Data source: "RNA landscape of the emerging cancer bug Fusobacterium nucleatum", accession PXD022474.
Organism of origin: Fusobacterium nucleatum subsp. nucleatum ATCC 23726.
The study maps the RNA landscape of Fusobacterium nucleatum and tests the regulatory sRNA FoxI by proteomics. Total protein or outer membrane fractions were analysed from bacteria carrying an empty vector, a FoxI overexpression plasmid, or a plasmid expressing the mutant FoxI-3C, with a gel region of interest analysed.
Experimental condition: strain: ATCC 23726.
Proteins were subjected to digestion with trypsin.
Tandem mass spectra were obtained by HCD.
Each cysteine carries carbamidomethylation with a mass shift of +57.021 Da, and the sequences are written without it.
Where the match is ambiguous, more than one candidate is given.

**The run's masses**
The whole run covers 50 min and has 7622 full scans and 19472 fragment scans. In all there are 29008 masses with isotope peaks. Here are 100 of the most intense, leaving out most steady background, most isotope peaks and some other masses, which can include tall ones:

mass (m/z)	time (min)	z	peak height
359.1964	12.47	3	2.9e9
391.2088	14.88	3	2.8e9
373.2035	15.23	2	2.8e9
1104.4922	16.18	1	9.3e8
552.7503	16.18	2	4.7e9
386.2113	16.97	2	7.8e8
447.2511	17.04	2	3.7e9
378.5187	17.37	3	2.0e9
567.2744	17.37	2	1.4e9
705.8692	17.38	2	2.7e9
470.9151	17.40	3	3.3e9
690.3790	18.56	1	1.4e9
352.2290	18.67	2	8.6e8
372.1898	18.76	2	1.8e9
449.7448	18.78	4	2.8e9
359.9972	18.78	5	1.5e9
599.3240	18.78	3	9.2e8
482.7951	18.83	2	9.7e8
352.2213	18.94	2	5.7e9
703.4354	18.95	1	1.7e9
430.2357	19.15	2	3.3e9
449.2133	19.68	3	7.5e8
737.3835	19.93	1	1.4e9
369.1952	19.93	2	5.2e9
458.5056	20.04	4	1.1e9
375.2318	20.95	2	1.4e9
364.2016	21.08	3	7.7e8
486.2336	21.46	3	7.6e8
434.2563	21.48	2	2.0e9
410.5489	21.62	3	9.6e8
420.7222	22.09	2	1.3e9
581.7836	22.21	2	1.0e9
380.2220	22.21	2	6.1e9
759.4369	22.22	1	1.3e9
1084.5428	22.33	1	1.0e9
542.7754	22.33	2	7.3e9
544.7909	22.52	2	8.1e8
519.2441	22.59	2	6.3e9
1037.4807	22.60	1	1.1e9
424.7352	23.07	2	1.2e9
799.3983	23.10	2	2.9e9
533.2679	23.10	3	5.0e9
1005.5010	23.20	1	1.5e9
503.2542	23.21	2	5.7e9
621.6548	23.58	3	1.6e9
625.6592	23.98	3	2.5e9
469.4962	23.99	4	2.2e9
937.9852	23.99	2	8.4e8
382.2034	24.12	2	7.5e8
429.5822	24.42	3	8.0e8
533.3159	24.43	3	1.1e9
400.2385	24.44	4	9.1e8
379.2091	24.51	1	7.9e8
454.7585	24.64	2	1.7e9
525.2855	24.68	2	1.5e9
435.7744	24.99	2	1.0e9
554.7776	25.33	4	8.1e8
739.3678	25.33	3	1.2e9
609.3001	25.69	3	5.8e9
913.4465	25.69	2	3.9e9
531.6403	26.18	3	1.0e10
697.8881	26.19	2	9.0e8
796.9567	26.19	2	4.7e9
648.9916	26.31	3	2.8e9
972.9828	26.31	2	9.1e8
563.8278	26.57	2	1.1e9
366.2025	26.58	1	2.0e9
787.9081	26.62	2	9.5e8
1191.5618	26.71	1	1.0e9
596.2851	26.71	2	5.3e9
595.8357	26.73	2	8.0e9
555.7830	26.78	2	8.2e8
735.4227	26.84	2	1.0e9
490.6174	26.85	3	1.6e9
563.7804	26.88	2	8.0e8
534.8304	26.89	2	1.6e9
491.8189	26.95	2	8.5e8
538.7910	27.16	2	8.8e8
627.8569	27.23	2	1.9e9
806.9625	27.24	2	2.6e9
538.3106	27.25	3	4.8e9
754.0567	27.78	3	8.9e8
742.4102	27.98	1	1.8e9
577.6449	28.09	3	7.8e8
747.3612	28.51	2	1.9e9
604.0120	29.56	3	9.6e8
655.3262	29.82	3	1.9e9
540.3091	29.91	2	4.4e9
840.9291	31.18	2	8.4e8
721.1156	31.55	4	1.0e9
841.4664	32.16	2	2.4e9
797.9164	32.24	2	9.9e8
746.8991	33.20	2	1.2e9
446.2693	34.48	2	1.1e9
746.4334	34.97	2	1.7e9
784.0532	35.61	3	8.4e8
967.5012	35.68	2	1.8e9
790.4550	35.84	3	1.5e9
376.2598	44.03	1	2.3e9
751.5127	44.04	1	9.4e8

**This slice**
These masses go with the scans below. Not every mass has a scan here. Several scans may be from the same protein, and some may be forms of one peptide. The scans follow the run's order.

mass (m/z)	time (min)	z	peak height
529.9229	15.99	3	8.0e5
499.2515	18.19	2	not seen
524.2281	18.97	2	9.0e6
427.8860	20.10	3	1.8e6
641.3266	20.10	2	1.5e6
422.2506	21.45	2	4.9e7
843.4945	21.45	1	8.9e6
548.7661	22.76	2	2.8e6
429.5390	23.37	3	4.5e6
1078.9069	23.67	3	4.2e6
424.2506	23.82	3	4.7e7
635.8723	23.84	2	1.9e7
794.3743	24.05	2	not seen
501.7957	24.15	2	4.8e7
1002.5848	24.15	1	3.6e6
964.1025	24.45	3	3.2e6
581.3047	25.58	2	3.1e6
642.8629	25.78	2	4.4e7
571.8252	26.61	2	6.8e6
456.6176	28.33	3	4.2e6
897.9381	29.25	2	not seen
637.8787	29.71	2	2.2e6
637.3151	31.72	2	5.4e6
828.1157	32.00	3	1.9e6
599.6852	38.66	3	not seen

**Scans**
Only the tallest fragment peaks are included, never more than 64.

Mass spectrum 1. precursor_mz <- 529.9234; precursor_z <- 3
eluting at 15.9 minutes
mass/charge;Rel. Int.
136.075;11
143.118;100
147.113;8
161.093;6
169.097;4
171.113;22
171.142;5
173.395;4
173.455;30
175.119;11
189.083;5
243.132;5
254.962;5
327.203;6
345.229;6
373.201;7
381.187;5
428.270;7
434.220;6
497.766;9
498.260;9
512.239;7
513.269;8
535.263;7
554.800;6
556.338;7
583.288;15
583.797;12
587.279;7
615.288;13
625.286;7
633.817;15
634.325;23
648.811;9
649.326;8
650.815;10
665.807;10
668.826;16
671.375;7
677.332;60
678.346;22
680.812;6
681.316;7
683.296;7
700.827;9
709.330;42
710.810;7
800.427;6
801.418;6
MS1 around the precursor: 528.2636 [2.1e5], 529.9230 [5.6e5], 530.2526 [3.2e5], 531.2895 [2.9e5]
Peak assignments: no ion series assigned
Proposed peptide: no confident match

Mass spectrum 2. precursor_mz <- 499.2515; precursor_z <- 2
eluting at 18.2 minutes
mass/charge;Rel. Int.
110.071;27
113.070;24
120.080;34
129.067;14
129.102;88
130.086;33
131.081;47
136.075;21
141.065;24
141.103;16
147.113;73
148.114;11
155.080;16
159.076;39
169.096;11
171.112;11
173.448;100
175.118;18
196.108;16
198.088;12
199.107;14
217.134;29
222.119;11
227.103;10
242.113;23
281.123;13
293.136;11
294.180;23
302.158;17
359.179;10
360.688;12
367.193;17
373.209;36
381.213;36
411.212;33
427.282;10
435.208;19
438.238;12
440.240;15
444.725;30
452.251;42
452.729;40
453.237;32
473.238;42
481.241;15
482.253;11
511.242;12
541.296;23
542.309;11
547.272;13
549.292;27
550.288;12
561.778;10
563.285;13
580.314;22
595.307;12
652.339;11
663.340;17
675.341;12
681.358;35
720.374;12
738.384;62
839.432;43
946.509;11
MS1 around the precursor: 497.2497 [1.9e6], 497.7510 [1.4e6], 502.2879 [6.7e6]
Peak assignments: 120.08 imm F | 129.10 y1-H2O | 130.09 y1-NH3 | 131.08 a2 | 141.07 b2-H2O | 147.11 y1 | 148.11 y1 13C | 159.08 b2 | 242.11 b3-H2O | 294.18 y2 | 360.69 y7-H2O(2+) | 381.21 y3 | 411.21 y8-H2O(2+) | 452.25 y4 | 563.29 y5-NH3 | 580.31 y5 | 663.34 y6-H2O | 681.36 y6 | 720.37 y7-H2O | 738.38 y7 | 839.43 y8
Proposed peptide: GTTGTQASFK, 0.99
From: Adenylosuccinate lyase (purB, D5RBX9)

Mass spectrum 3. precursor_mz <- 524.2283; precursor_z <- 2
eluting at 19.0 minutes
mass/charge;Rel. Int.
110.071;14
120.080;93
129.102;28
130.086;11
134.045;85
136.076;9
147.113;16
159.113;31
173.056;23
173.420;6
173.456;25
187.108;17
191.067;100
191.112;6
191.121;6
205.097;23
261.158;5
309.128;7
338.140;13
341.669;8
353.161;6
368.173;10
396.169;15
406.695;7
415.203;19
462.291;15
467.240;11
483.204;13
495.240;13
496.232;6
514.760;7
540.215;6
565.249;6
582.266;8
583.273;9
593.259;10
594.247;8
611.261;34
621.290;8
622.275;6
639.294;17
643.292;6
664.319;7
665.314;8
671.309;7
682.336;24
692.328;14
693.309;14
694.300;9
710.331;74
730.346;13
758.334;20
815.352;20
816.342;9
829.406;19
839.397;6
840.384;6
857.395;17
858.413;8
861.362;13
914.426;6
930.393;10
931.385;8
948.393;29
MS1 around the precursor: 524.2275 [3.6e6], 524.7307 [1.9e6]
Peak assignments: 110.07 imm H | 120.08 imm F | 134.05 y1 | 159.11 a2 | 173.06 y2-H2O | 187.11 b2 | 191.07 y2 | 338.14 y3 | 353.16 int HSGA | 396.17 int SGNH | 467.24 a5 | 495.24 b5 | 565.25 b6-NH3 | 582.27 b6 | 621.29 b7-H2O | 622.28 b7-NH3 | 639.29 b7 | 682.34 a8 | 692.33 b8-H2O | 693.31 b8-NH3 | 710.33 b8 | 829.41 a9 | 839.40 b9-H2O | 840.38 b9-NH3 | 857.40 b9 | 861.36 y9 | 914.43 b10 | 930.39 y10-H2O | 948.39 y10
Proposed peptide: VSGNHSGAFGD, 0.99
From: Hep/Hag repeat protein (HMPREF0397_1721, D5RET6)

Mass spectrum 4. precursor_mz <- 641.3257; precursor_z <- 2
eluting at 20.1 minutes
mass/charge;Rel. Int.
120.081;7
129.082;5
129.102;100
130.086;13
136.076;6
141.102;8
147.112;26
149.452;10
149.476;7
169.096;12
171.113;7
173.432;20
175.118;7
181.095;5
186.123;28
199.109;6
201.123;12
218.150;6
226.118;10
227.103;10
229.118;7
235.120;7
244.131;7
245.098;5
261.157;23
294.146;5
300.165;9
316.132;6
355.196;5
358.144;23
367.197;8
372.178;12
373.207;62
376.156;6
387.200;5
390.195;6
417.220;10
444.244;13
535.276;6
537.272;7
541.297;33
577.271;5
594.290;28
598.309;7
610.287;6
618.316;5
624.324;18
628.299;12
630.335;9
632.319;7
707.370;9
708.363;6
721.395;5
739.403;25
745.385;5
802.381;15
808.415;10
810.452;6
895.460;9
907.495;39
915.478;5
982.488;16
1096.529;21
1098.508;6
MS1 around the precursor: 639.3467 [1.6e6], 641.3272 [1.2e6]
Peak assignments: 120.08 imm F | 129.10 y1-H2O | 130.09 y1-NH3 | 147.11 y1 | 169.10 b2-NH3 | 186.12 b2 | 244.13 y2-NH3 | 261.16 y2 | 300.17 b3 | 387.20 b4 | 390.20 y3 | 537.27 y4 | 577.27 y5-NH3 | 594.29 y5 | 632.32 prec-H2O(2+) | 707.37 y6 | 745.39 b8 | 808.42 y7 | 895.46 y8 | 982.49 y9 | 1096.53 y10
Proposed peptide: GKNSSTLGFENK, 0.99
From: Hep/Hag repeat protein (HMPREF0397_1721, D5RET6)
Probably mixed in: EVM(+15.99)PAPTPAPEK, charge 2, m/z 641.82; its peaks: 229.12 b2 | 373.21 y3 | 376.16 b3 | 444.24 y4 | 541.30 y5 | 739.40 y7 | 907.50 y9

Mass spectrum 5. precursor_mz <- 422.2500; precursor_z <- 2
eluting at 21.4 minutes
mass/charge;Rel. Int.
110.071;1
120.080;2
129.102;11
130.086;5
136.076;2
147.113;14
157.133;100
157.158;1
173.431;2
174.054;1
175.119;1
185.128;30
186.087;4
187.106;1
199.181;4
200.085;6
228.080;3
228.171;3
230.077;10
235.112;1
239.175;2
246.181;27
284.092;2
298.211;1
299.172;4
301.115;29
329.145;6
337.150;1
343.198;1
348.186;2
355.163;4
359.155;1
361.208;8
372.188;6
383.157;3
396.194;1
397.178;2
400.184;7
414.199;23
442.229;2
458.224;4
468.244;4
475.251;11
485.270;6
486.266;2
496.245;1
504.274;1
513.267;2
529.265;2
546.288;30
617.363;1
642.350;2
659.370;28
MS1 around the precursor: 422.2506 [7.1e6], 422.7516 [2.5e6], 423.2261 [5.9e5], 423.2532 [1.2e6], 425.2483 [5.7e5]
Peak assignments: 129.10 y1-H2O | 130.09 y1-NH3 | 147.11 y1 | 157.13 a2 | 185.13 b2 | 186.09 int AN | 228.17 y2-H2O | 230.08 int ND | 246.18 y2 | 298.21 b3 | 299.17 int IAN | 301.12 int AND | 329.15 int NDV | 343.20 y3-H2O | 361.21 y3 | 400.18 int ANDV | 414.20 int IAND | 458.22 y4-NH3 | 475.25 y4 | 529.27 y5-NH3 | 546.29 y5 | 642.35 y6-NH3 | 659.37 y6
Proposed peptide: AIIANDVK, 0.99
From: Glucose-1-phosphate adenylyltransferase (glgC, Q8RF63)

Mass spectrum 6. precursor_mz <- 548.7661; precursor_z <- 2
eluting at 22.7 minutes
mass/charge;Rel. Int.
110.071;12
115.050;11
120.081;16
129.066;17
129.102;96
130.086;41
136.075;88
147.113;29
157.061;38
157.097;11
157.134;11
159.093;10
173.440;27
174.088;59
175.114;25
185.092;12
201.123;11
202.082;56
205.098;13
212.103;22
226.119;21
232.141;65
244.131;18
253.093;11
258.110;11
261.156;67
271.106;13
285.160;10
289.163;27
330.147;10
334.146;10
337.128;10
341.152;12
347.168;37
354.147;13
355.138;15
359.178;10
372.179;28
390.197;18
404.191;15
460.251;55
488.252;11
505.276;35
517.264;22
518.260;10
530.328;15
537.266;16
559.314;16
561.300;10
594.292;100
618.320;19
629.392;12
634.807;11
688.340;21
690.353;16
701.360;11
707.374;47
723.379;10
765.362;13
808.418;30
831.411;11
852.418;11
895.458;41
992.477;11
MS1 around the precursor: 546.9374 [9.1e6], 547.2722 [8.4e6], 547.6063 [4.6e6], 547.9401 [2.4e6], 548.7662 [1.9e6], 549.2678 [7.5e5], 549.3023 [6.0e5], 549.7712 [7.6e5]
Against scan 4, this peptide measures about 185.12 Da lighter. The peaks in common include scan 4's y1, y2, y3, y4, y5, y6, y7 and y8. Moved by the same mass: that scan's b4 to 202.08 (b2 here).
Peak assignments: 120.08 imm F | 129.10 y1-H2O | 130.09 y1-NH3 | 147.11 y1 | 174.09 a2 | 202.08 b2 | 244.13 y2-NH3 | 261.16 y2 | 271.11 b3-H2O | 390.20 y3 | 537.27 y4 | 594.29 y5 | 690.35 y6-NH3 | 707.37 y6 | 808.42 y7 | 895.46 y8
Proposed peptide: NSSTLGFENK, 0.99
From: Hep/Hag repeat protein (HMPREF0397_1721, D5RET6)

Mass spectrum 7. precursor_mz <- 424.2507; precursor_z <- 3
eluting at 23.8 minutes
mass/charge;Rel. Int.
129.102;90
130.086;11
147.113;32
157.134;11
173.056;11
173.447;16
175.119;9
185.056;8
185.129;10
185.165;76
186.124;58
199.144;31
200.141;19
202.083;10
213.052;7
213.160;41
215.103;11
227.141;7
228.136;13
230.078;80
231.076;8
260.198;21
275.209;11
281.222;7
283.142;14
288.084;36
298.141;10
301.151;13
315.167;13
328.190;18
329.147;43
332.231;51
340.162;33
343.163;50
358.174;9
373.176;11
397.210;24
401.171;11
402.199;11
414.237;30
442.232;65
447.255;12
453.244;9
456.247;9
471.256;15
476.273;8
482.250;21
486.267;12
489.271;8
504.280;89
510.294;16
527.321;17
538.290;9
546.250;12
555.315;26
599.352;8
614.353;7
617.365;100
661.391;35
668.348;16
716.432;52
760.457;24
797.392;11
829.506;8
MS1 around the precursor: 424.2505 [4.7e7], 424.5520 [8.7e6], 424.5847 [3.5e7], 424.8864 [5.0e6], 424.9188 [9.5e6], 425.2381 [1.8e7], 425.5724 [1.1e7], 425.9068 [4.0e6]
Peak assignments: 129.10 y1-H2O | 130.09 y1-NH3 | 147.11 y1 | 185.17 a2 | 213.16 b2 | 230.08 int GDG | 275.21 y2 | 301.15 int DGK | 328.19 b3 | 329.15 int VDN | 332.23 y3 | 343.16 int DNI | 358.17 int GDGK | 414.24 a4 | 442.23 b4 | 447.26 y4 | 486.27 y5-H2O | 504.28 y5 | 527.32 a5 | 538.29 b5-NH3 | 555.32 b5 | 599.35 y6-H2O | 617.37 y6 | 716.43 y7
Proposed peptide: IVDNIVIGDGKK, 0.99
From: Glucose-1-phosphate adenylyltransferase (glgC, Q8RF63)
Probably mixed in: IGDDLVGKTDLK, charge 3, m/z 425.24; its peaks: 260.20 y2 | 401.17 b4 | 476.27 y4 | 661.39 y6 | 760.46 y7

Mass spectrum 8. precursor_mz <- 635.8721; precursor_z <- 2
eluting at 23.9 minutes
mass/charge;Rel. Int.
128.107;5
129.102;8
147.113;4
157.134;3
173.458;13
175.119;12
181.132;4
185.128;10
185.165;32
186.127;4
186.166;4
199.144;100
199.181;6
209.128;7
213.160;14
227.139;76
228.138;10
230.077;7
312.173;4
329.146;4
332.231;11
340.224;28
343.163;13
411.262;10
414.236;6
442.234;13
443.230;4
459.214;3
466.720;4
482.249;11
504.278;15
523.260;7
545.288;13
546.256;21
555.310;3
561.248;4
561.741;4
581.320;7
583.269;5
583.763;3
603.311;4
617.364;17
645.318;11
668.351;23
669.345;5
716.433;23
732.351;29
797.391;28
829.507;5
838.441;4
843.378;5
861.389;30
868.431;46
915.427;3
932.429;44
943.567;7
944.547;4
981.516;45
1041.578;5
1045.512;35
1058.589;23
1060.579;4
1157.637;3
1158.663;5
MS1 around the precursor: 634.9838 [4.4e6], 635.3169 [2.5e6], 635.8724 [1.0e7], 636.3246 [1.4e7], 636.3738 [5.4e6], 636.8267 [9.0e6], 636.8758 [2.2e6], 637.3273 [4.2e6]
The same neutral mass as scan 7, at another charge and at about the same time. Recurring here: scan 7's b2, b4, b5, y1, y3, y5, y6 and y7.
Peak assignments: 129.10 y1-H2O | 147.11 y1 | 185.17 a2 | 186.17 a2 13C | 213.16 b2 | 332.23 y3 | 414.24 a4 | 442.23 b4 | 504.28 y5 | 555.31 b5 | 617.36 y6 | 716.43 y7 | 829.51 y8 | 943.57 y9 | 1058.59 y10 | 1157.64 y11
Proposed peptide: IVDNIVIGDGKK, 0.99
From: Glucose-1-phosphate adenylyltransferase (glgC, Q8RF63)

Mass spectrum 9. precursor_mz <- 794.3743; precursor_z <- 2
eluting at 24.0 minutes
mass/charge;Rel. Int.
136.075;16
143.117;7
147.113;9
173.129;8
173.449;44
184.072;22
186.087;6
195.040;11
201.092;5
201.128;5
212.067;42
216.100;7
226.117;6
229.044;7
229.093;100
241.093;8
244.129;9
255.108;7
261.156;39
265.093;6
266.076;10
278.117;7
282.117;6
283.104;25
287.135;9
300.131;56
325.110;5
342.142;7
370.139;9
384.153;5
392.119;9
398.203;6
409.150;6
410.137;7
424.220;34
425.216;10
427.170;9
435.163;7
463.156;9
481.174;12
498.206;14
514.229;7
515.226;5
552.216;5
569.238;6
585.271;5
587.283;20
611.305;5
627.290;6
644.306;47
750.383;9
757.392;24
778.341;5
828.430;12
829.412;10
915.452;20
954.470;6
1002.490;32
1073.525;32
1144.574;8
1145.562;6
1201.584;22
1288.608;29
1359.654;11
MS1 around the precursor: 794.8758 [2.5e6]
Peak assignments: 136.08 imm Y | 147.11 y1 | 186.09 int NA | 212.07 b2-NH3 | 216.10 int ASG | 229.09 b2 | 244.13 y2-NH3 | 261.16 y2 | 282.12 b3-H2O | 283.10 b3-NH3 | 287.14 int ASGA | 300.13 b3 | 370.14 b4-NH3 | 384.15 int GYY | 424.22 y3 | 515.23 b6 | 569.24 b7-NH3 | 587.28 y4 | 644.31 y5 | 757.39 y6 | 828.43 y7 | 915.45 y8 | 1002.49 y9 | 1073.53 y10 | 1144.57 y11 | 1201.58 y12 | 1288.61 y13 | 1359.65 y14
Proposed peptide: NNASGAASSALGYYNK, 0.99
From: Hep/Hag repeat protein (HMPREF0397_1721, D5RET6)

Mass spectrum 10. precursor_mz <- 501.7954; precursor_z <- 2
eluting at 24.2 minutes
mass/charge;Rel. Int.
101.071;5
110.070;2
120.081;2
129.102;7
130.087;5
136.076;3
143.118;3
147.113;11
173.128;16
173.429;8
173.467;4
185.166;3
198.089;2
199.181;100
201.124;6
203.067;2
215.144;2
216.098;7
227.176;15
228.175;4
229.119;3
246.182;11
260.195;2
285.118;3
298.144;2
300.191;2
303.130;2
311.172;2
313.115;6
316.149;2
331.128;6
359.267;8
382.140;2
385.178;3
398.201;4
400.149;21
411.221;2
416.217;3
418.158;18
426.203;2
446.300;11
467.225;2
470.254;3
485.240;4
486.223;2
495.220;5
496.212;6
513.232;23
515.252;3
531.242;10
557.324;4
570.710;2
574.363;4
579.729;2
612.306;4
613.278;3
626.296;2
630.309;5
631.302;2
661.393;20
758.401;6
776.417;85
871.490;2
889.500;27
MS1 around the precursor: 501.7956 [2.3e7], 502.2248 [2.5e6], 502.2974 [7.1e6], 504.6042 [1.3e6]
Peak assignments: 101.07 imm Q | 129.10 y1-H2O | 130.09 y1-NH3 | 147.11 y1 | 173.13 int SL-CO | 198.09 int SQ-H2O | 199.18 a2 | 201.12 int SL | 203.07 int DS | 216.10 int SQ | 227.18 b2 | 229.12 int ID | 246.18 y2 | 285.12 int SQS-H2O | 300.19 int SLV | 303.13 int SQS | 313.12 int DSQ-H2O | 316.15 int IDS | 331.13 int DSQ | 359.27 y3 | 411.22 b4-H2O | 416.22 int SQSL | 418.16 int DSQS | 446.30 y4 | 557.32 y5-NH3 | 574.36 y5 | 661.39 y6 | 758.40 y7-H2O | 776.42 y7 | 871.49 y8-H2O | 889.50 y8
Proposed peptide: IIDSQSLVK, 0.99
From: Glucose-1-phosphate adenylyltransferase (glgC, Q8RF63)

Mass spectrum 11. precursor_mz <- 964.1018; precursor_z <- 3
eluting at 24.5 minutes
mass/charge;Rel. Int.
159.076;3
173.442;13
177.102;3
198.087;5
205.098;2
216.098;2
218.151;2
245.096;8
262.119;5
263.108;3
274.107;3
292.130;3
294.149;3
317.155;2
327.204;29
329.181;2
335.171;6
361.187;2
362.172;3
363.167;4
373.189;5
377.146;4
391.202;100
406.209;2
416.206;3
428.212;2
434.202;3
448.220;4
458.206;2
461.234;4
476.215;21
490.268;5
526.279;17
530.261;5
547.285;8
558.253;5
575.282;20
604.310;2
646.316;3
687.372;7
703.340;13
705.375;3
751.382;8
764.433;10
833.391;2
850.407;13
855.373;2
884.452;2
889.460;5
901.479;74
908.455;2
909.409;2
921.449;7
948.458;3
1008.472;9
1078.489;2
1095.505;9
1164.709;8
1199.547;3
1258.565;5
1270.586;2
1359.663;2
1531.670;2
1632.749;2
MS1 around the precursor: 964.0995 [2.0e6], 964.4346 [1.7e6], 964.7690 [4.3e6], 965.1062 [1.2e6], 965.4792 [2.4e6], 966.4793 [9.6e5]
Peak assignments: 159.08 b2 | 198.09 b3-H2O | 216.10 b3 | 218.15 y2 | 292.13 int SGF | 329.18 y3-H2O | 335.17 a4 | 363.17 b4 | 406.21 a5 | 434.20 b5 | 461.23 y4 | 558.25 y5-NH3 | 575.28 y5 | 646.32 y6 | 703.34 y7 | 833.39 y8-NH3 | 850.41 y8 | 909.41 y18(2+) | 921.45 y9 | 1008.47 y10 | 1078.49 y11-NH3 | 1095.51 y11 | 1258.57 y12 | 1270.59 b14-H2O | 1531.67 y15 | 1632.75 b18
Proposed peptide: ASGFASSAVGHTNTASGEYSSAFGANNEAK, 0.99
From: Hep/Hag repeat protein (HMPREF0397_1721, D5RET6)

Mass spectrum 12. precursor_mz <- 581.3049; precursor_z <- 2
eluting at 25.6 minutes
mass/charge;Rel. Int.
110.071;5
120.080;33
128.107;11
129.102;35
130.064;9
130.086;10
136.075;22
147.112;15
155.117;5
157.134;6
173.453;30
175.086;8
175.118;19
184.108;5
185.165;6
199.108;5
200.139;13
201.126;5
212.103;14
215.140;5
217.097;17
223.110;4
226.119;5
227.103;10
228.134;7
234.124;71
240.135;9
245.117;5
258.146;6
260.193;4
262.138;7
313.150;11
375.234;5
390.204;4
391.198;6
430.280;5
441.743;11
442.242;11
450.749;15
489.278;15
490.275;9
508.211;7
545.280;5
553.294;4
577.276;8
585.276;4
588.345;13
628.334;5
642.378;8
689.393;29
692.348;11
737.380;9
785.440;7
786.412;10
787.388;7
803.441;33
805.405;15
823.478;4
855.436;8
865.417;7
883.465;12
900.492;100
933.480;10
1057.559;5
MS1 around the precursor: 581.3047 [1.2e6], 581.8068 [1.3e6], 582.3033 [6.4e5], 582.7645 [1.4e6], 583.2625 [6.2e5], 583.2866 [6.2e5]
Peak assignments: 120.08 imm F | 175.12 y1 | 184.11 int PN-CO | 212.10 int PN | 234.12 a2 | 313.15 int PNT | 375.23 y3 | 441.74 y8-H2O(2+) | 442.24 y8-NH3(2+) | 450.75 y8(2+) | 489.28 y4 | 588.35 y5 | 689.39 y6 | 785.44 y7-H2O | 786.41 y7-NH3 | 803.44 y7 | 883.47 y8-NH3 | 900.49 y8
Proposed peptide: NFPNTVNSLR, 0.99
From: Exodeoxyribonuclease 7 large subunit (xseA, Q8REN3)

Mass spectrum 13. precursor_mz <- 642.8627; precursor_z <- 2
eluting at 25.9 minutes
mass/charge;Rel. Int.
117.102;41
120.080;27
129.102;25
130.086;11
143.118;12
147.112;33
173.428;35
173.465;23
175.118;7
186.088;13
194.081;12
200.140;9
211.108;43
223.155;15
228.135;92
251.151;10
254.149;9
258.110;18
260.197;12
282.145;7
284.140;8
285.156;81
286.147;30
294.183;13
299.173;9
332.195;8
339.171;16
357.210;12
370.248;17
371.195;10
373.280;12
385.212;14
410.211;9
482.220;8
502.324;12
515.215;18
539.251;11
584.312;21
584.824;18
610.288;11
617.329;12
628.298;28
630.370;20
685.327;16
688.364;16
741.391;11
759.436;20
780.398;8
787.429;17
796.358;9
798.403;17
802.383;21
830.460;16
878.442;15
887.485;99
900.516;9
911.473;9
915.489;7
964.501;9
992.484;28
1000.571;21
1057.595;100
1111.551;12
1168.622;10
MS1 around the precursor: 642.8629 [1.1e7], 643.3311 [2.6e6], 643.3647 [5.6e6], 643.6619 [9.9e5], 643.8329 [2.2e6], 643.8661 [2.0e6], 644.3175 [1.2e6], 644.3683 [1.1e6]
Peak assignments: 129.10 y1-H2O | 130.09 y1-NH3 | 147.11 y1 | 186.09 int QG | 200.14 a2 | 211.11 b2-NH3 | 228.14 b2 | 258.11 int EQ | 260.20 y2 | 285.16 b3 | 299.17 int QGI | 371.20 int QEI | 373.28 y3 | 502.32 y4 | 584.31 y11-H2O(2+) | 584.82 y11-NH3(2+) | 759.44 y6 | 830.46 y7 | 887.49 y8 | 1000.57 y9 | 1057.60 y10 | 1168.62 y11-NH3
Proposed peptide: VQGIGAEQEIIK, 0.99
From: Exodeoxyribonuclease 7 large subunit (xseA, Q8REN3)

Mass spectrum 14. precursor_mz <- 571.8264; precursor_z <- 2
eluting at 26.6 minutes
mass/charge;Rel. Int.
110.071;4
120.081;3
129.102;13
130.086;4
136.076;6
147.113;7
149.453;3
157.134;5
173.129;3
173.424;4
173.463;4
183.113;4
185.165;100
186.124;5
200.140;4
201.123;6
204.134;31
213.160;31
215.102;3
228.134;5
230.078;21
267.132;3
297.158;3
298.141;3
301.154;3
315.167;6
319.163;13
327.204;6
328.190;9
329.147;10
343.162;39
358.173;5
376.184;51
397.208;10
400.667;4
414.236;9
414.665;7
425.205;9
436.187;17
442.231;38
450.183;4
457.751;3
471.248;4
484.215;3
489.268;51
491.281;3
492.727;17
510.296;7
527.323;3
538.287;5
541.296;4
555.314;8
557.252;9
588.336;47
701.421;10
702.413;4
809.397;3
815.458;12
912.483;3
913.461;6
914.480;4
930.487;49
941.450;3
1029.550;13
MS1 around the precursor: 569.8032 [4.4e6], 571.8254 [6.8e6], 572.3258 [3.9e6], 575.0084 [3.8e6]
Against scan 8, the neutral mass is about 128.09 Da lighter. The peaks in common include that scan's b2, b4, b5 and y1. Shifted by that mass: that scan's y3 to 204.13 (y2 here), y5 to 376.18 (y4 here), y6 to 489.27 (y5 here), y7 to 588.34 (y6 here), y8 to 701.42 (y7 here).
Peak assignments: 129.10 y1-H2O | 130.09 y1-NH3 | 147.11 y1 | 185.17 a2 | 186.12 y2-H2O | 200.14 int NI-CO | 204.13 y2 | 213.16 b2 | 215.10 int VD | 228.13 int NI | 230.08 int DN | 301.15 y3-H2O | 319.16 y3 | 327.20 int NIV | 328.19 b3 | 329.15 int VDN | 343.16 int DNI | 358.17 y4-H2O | 376.18 y4 | 414.24 a4 | 425.21 b4-NH3 | 442.23 b4 | 489.27 y5 | 527.32 a5 | 538.29 b5-NH3 | 555.31 b5 | 588.34 y6 | 701.42 y7 | 815.46 y8 | 912.48 y9-H2O | 913.46 y9-NH3 | 930.49 y9 | 1029.55 y10
Proposed peptide: IVDNIVIGDGK, 0.99
From: Glucose-1-phosphate adenylyltransferase (glgC, Q8RF63)

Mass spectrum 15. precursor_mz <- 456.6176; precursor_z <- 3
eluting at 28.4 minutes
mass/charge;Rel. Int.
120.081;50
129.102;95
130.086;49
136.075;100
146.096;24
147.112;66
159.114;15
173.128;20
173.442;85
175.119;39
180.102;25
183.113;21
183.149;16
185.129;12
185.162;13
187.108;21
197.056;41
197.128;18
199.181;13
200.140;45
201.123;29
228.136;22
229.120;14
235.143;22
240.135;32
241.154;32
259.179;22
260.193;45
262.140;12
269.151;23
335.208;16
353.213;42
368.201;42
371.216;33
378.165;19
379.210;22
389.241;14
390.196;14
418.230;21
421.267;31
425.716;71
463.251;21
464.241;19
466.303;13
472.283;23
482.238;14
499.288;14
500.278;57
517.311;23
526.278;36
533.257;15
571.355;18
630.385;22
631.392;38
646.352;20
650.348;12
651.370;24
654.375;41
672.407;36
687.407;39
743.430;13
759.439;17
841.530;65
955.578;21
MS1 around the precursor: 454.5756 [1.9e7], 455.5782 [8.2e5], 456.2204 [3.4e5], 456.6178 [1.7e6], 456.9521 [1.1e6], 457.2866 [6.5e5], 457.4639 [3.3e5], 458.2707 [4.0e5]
Peak assignments: 173.13 a2 | 175.12 y1 | 183.11 b2-H2O | 200.14 y3-NH3(2+) | 201.12 b2 | 259.18 y4(2+) | 421.27 y7(2+) | 631.39 y5 | 841.53 y7 | 955.58 y8
Proposed peptide: ISVLNPINTLKR, 0.99
From: Exodeoxyribonuclease 7 large subunit (xseA, Q8REN3)

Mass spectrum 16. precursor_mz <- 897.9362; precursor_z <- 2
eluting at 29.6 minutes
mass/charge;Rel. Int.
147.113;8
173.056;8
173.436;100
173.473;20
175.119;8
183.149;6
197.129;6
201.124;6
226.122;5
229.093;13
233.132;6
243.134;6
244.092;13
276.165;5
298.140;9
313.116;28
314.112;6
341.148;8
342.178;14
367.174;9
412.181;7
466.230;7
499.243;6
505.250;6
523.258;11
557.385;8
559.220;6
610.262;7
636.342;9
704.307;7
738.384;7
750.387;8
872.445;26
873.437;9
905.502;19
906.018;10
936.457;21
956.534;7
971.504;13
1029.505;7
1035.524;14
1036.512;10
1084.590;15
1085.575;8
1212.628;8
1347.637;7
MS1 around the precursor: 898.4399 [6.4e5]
Peak assignments: 147.11 y1 | 173.06 b2 | 201.12 y2-NH3 | 244.09 b3 | 313.12 b4-H2O | 412.18 b5-H2O | 466.23 y4 | 505.25 y5-H2O | 523.26 y5 | 636.34 y6 | 750.39 y7 | 936.46 y9 | 1035.52 y10 | 1347.64 y13-NH3
Proposed peptide: DGASVSEIVGENLGM(+15.99)TAK as its M+1 isotope, 0.99
From: Carbon starvation protein CstA (cstA, D5RAZ0)

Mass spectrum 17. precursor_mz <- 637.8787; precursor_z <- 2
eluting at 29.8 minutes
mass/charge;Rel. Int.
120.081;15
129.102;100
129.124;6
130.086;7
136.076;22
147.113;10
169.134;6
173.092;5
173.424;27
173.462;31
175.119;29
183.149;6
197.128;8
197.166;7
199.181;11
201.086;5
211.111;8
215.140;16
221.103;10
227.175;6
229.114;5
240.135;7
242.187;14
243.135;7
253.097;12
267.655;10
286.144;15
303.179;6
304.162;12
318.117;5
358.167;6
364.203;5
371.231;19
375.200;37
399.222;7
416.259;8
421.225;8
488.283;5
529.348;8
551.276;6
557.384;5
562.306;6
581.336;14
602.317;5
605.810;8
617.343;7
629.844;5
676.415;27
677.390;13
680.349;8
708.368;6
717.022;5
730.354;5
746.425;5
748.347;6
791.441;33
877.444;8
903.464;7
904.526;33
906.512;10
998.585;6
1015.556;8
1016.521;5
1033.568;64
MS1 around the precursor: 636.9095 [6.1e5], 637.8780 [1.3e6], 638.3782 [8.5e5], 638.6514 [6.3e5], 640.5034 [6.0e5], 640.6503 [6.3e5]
Peak assignments: 120.08 imm F | 175.12 y1 | 242.19 b2 | 303.18 y3 | 371.23 b3 | 416.26 y4 | 529.35 y5 | 581.34 y10(2+) | 676.42 y6 | 791.44 y7 | 904.53 y8 | 1015.56 y9-H2O | 1033.57 y9
Proposed peptide: IKEIDFIIAGR, 0.99
From: Exodeoxyribonuclease 7 large subunit (xseA, Q8REN3)

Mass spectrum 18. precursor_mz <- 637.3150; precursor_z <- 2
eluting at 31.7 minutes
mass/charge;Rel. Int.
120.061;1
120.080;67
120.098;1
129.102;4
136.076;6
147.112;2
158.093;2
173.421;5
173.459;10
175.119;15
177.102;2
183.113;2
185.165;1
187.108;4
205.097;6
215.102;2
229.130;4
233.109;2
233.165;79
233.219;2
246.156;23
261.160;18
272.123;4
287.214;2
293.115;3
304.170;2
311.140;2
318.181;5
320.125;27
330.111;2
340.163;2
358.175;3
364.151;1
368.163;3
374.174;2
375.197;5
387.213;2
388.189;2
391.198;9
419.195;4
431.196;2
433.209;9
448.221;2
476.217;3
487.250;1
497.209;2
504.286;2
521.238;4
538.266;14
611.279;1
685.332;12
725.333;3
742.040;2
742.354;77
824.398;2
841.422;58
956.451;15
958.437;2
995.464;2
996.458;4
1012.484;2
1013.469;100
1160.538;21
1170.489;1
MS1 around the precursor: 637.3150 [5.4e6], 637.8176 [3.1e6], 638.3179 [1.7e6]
Peak assignments: 120.08 imm F | 136.08 imm Y | 158.09 y1-NH3 | 175.12 y1 | 177.10 int FG-CO | 187.11 int DV-CO | 205.10 int FG | 215.10 int DV | 229.13 y2-NH3 | 233.17 a2 | 246.16 y2 | 261.16 b2 | 272.12 int GDV | 293.12 int YE | 311.14 int FY | 318.18 b3 | 320.13 int FGD | 358.18 y3-NH3 | 364.15 int YEA | 368.16 int GFY | 375.20 y3 | 419.20 int FGDV | 433.21 b4 | 521.24 y4-NH3 | 538.27 y4 | 685.33 y5 | 725.33 y6-NH3 | 742.35 y6 | 824.40 y7-NH3 | 841.42 y7 | 956.45 y8 | 995.46 y9-H2O | 1013.47 y9 | 1160.54 y10
Proposed peptide: LFGDVGFYEAR, 0.99
From: Exodeoxyribonuclease 7 large subunit (xseA, Q8REN3)

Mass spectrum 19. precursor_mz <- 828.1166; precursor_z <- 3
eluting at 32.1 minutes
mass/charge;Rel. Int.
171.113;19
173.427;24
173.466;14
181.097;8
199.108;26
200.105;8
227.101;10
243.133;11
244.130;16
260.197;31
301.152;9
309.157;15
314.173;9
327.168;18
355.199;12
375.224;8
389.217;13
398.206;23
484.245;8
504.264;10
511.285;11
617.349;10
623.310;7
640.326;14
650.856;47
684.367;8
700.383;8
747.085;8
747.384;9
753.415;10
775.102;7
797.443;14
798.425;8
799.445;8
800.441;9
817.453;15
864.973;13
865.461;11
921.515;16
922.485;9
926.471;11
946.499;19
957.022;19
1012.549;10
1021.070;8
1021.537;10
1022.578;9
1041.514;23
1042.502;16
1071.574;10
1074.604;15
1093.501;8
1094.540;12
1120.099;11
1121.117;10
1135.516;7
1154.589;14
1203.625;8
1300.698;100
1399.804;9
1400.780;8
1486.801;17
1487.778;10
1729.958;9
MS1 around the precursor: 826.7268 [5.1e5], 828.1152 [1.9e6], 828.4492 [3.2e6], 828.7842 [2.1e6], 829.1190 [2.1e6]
Peak assignments: 171.11 int TP-CO | 181.10 int TP-H2O | 199.11 int TP | 200.11 int QA | 227.10 int PE | 243.13 int IE | 244.13 b3 | 260.20 y2 | 301.15 int TQA | 309.16 int PTQ-H2O | 314.17 int AIE | 327.17 int PTQ | 355.20 int PEK | 375.22 y3 | 398.21 int PTQA | 504.26 y4 | 511.29 int PTQAI | 617.35 y5 | 623.31 b7-H2O | 640.33 int PTQAIE | 650.86 y11(2+) | 700.38 y12(2+) | 799.45 y7-H2O | 800.44 y14(2+) | 817.45 y7 | 864.97 y15(2+) | 921.52 y16(2+) | 946.50 y8 | 957.02 y17(2+) | 1012.55 y18-NH3(2+) | 1021.07 y18(2+) | 1071.57 y19(2+) | 1074.60 y9 | 1120.10 y20(2+) | 1203.63 y10 | 1300.70 y11 | 1486.80 y13
Proposed peptide: AATPTQAIELSVPEKESLLEDLK, 0.99
From: Exodeoxyribonuclease 7 large subunit (xseA, Q8REN3)

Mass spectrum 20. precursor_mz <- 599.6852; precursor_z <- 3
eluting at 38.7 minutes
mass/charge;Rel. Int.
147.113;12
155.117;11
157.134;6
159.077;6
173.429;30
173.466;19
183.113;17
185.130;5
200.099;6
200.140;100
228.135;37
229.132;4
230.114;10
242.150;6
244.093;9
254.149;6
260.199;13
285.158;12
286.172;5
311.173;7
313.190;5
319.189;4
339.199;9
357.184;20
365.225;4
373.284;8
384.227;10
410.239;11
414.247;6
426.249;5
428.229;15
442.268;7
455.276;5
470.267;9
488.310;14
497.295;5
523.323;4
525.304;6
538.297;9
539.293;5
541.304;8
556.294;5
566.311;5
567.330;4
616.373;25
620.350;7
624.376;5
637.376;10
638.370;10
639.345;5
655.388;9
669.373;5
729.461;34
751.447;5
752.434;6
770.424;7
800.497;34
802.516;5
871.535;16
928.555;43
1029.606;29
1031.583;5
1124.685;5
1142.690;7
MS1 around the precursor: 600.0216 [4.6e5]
Peak assignments: 147.11 y1 | 157.13 int AL-CO | 159.08 int TG | 185.13 int AL | 200.14 a2 | 228.14 b2 | 230.11 int TGA | 242.15 int LQ | 244.09 int QD | 260.20 y2 | 285.16 b3 | 313.19 int ALQ | 365.23 y6(2+) | 373.28 y3 | 384.23 b4 | 470.27 int LQDI | 488.31 y4 | 616.37 y5 | 637.38 b7-H2O | 655.39 b7 | 729.46 y6 | 751.45 b8-NH3 | 800.50 y7 | 871.54 y8 | 928.56 y9 | 1029.61 y10 | 1124.69 y11-H2O | 1142.69 y11
Proposed peptide: NIGVVTALTGAALQDIIK, 0.99
From: Exodeoxyribonuclease 7 large subunit (xseA, Q8REN3)

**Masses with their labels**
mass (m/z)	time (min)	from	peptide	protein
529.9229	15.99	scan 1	unlabelled	-
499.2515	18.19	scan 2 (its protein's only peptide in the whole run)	GTTGTQASFK	purB (rests on one peptide)
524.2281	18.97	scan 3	VSGNHSGAFGD	Hep/Hag repeat protein (D5RET6)
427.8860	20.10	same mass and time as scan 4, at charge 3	GKNSSTLGFENK	Hep/Hag repeat protein (D5RET6)
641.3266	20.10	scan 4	GKNSSTLGFENK	Hep/Hag repeat protein (D5RET6)
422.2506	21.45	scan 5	AIIANDVK	glgC
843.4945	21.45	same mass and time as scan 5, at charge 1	AIIANDVK	glgC
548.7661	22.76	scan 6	NSSTLGFENK	Hep/Hag repeat protein (D5RET6)
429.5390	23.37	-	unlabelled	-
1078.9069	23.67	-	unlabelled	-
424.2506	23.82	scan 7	IVDNIVIGDGKK	glgC
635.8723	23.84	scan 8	IVDNIVIGDGKK	glgC
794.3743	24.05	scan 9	NNASGAASSALGYYNK	Hep/Hag repeat protein (D5RET6)
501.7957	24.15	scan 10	IIDSQSLVK	glgC
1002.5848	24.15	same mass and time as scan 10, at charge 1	IIDSQSLVK	glgC
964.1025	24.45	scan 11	ASGFASSAVGHTNTASGEYSSAFGANNEAK	Hep/Hag repeat protein (D5RET6)
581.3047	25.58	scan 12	NFPNTVNSLR	xseA
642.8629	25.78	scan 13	VQGIGAEQEIIK	xseA
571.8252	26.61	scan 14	IVDNIVIGDGK	glgC
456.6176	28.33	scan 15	ISVLNPINTLKR	xseA
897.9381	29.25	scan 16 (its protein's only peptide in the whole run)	DGASVSEIVGENLGM(+15.99)TAK as its M+1 isotope	cstA (rests on one peptide)
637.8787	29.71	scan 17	IKEIDFIIAGR	xseA
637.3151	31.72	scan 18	LFGDVGFYEAR	xseA
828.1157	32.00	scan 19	AATPTQAIELSVPEKESLLEDLK	xseA
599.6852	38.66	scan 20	NIGVVTALTGAALQDIIK	xseA

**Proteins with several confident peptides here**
- Scans 3, 4, 6, 9 and 11: 5 peptides of Hep/Hag repeat protein (HMPREF0397_1721, D5RET6). These scans cover residues 102-143, 254-269 and 354-364 of its 456 residues.
- Scans 5, 7, 8, 10 and 14: 4 peptides of Glucose-1-phosphate adenylyltransferase (glgC, Q8RF63). These scans cover residues 348-367 and 376-384 of its 384 residues.
- Scans 12, 13, 15, 17, 18, 19 and 20: 7 peptides of Exodeoxyribonuclease 7 large subunit (xseA, Q8REN3). These scans cover residues 79-89, 139-156, 174-185, 193-203, 251-273, 305-314 and 346-357 of its 404 residues.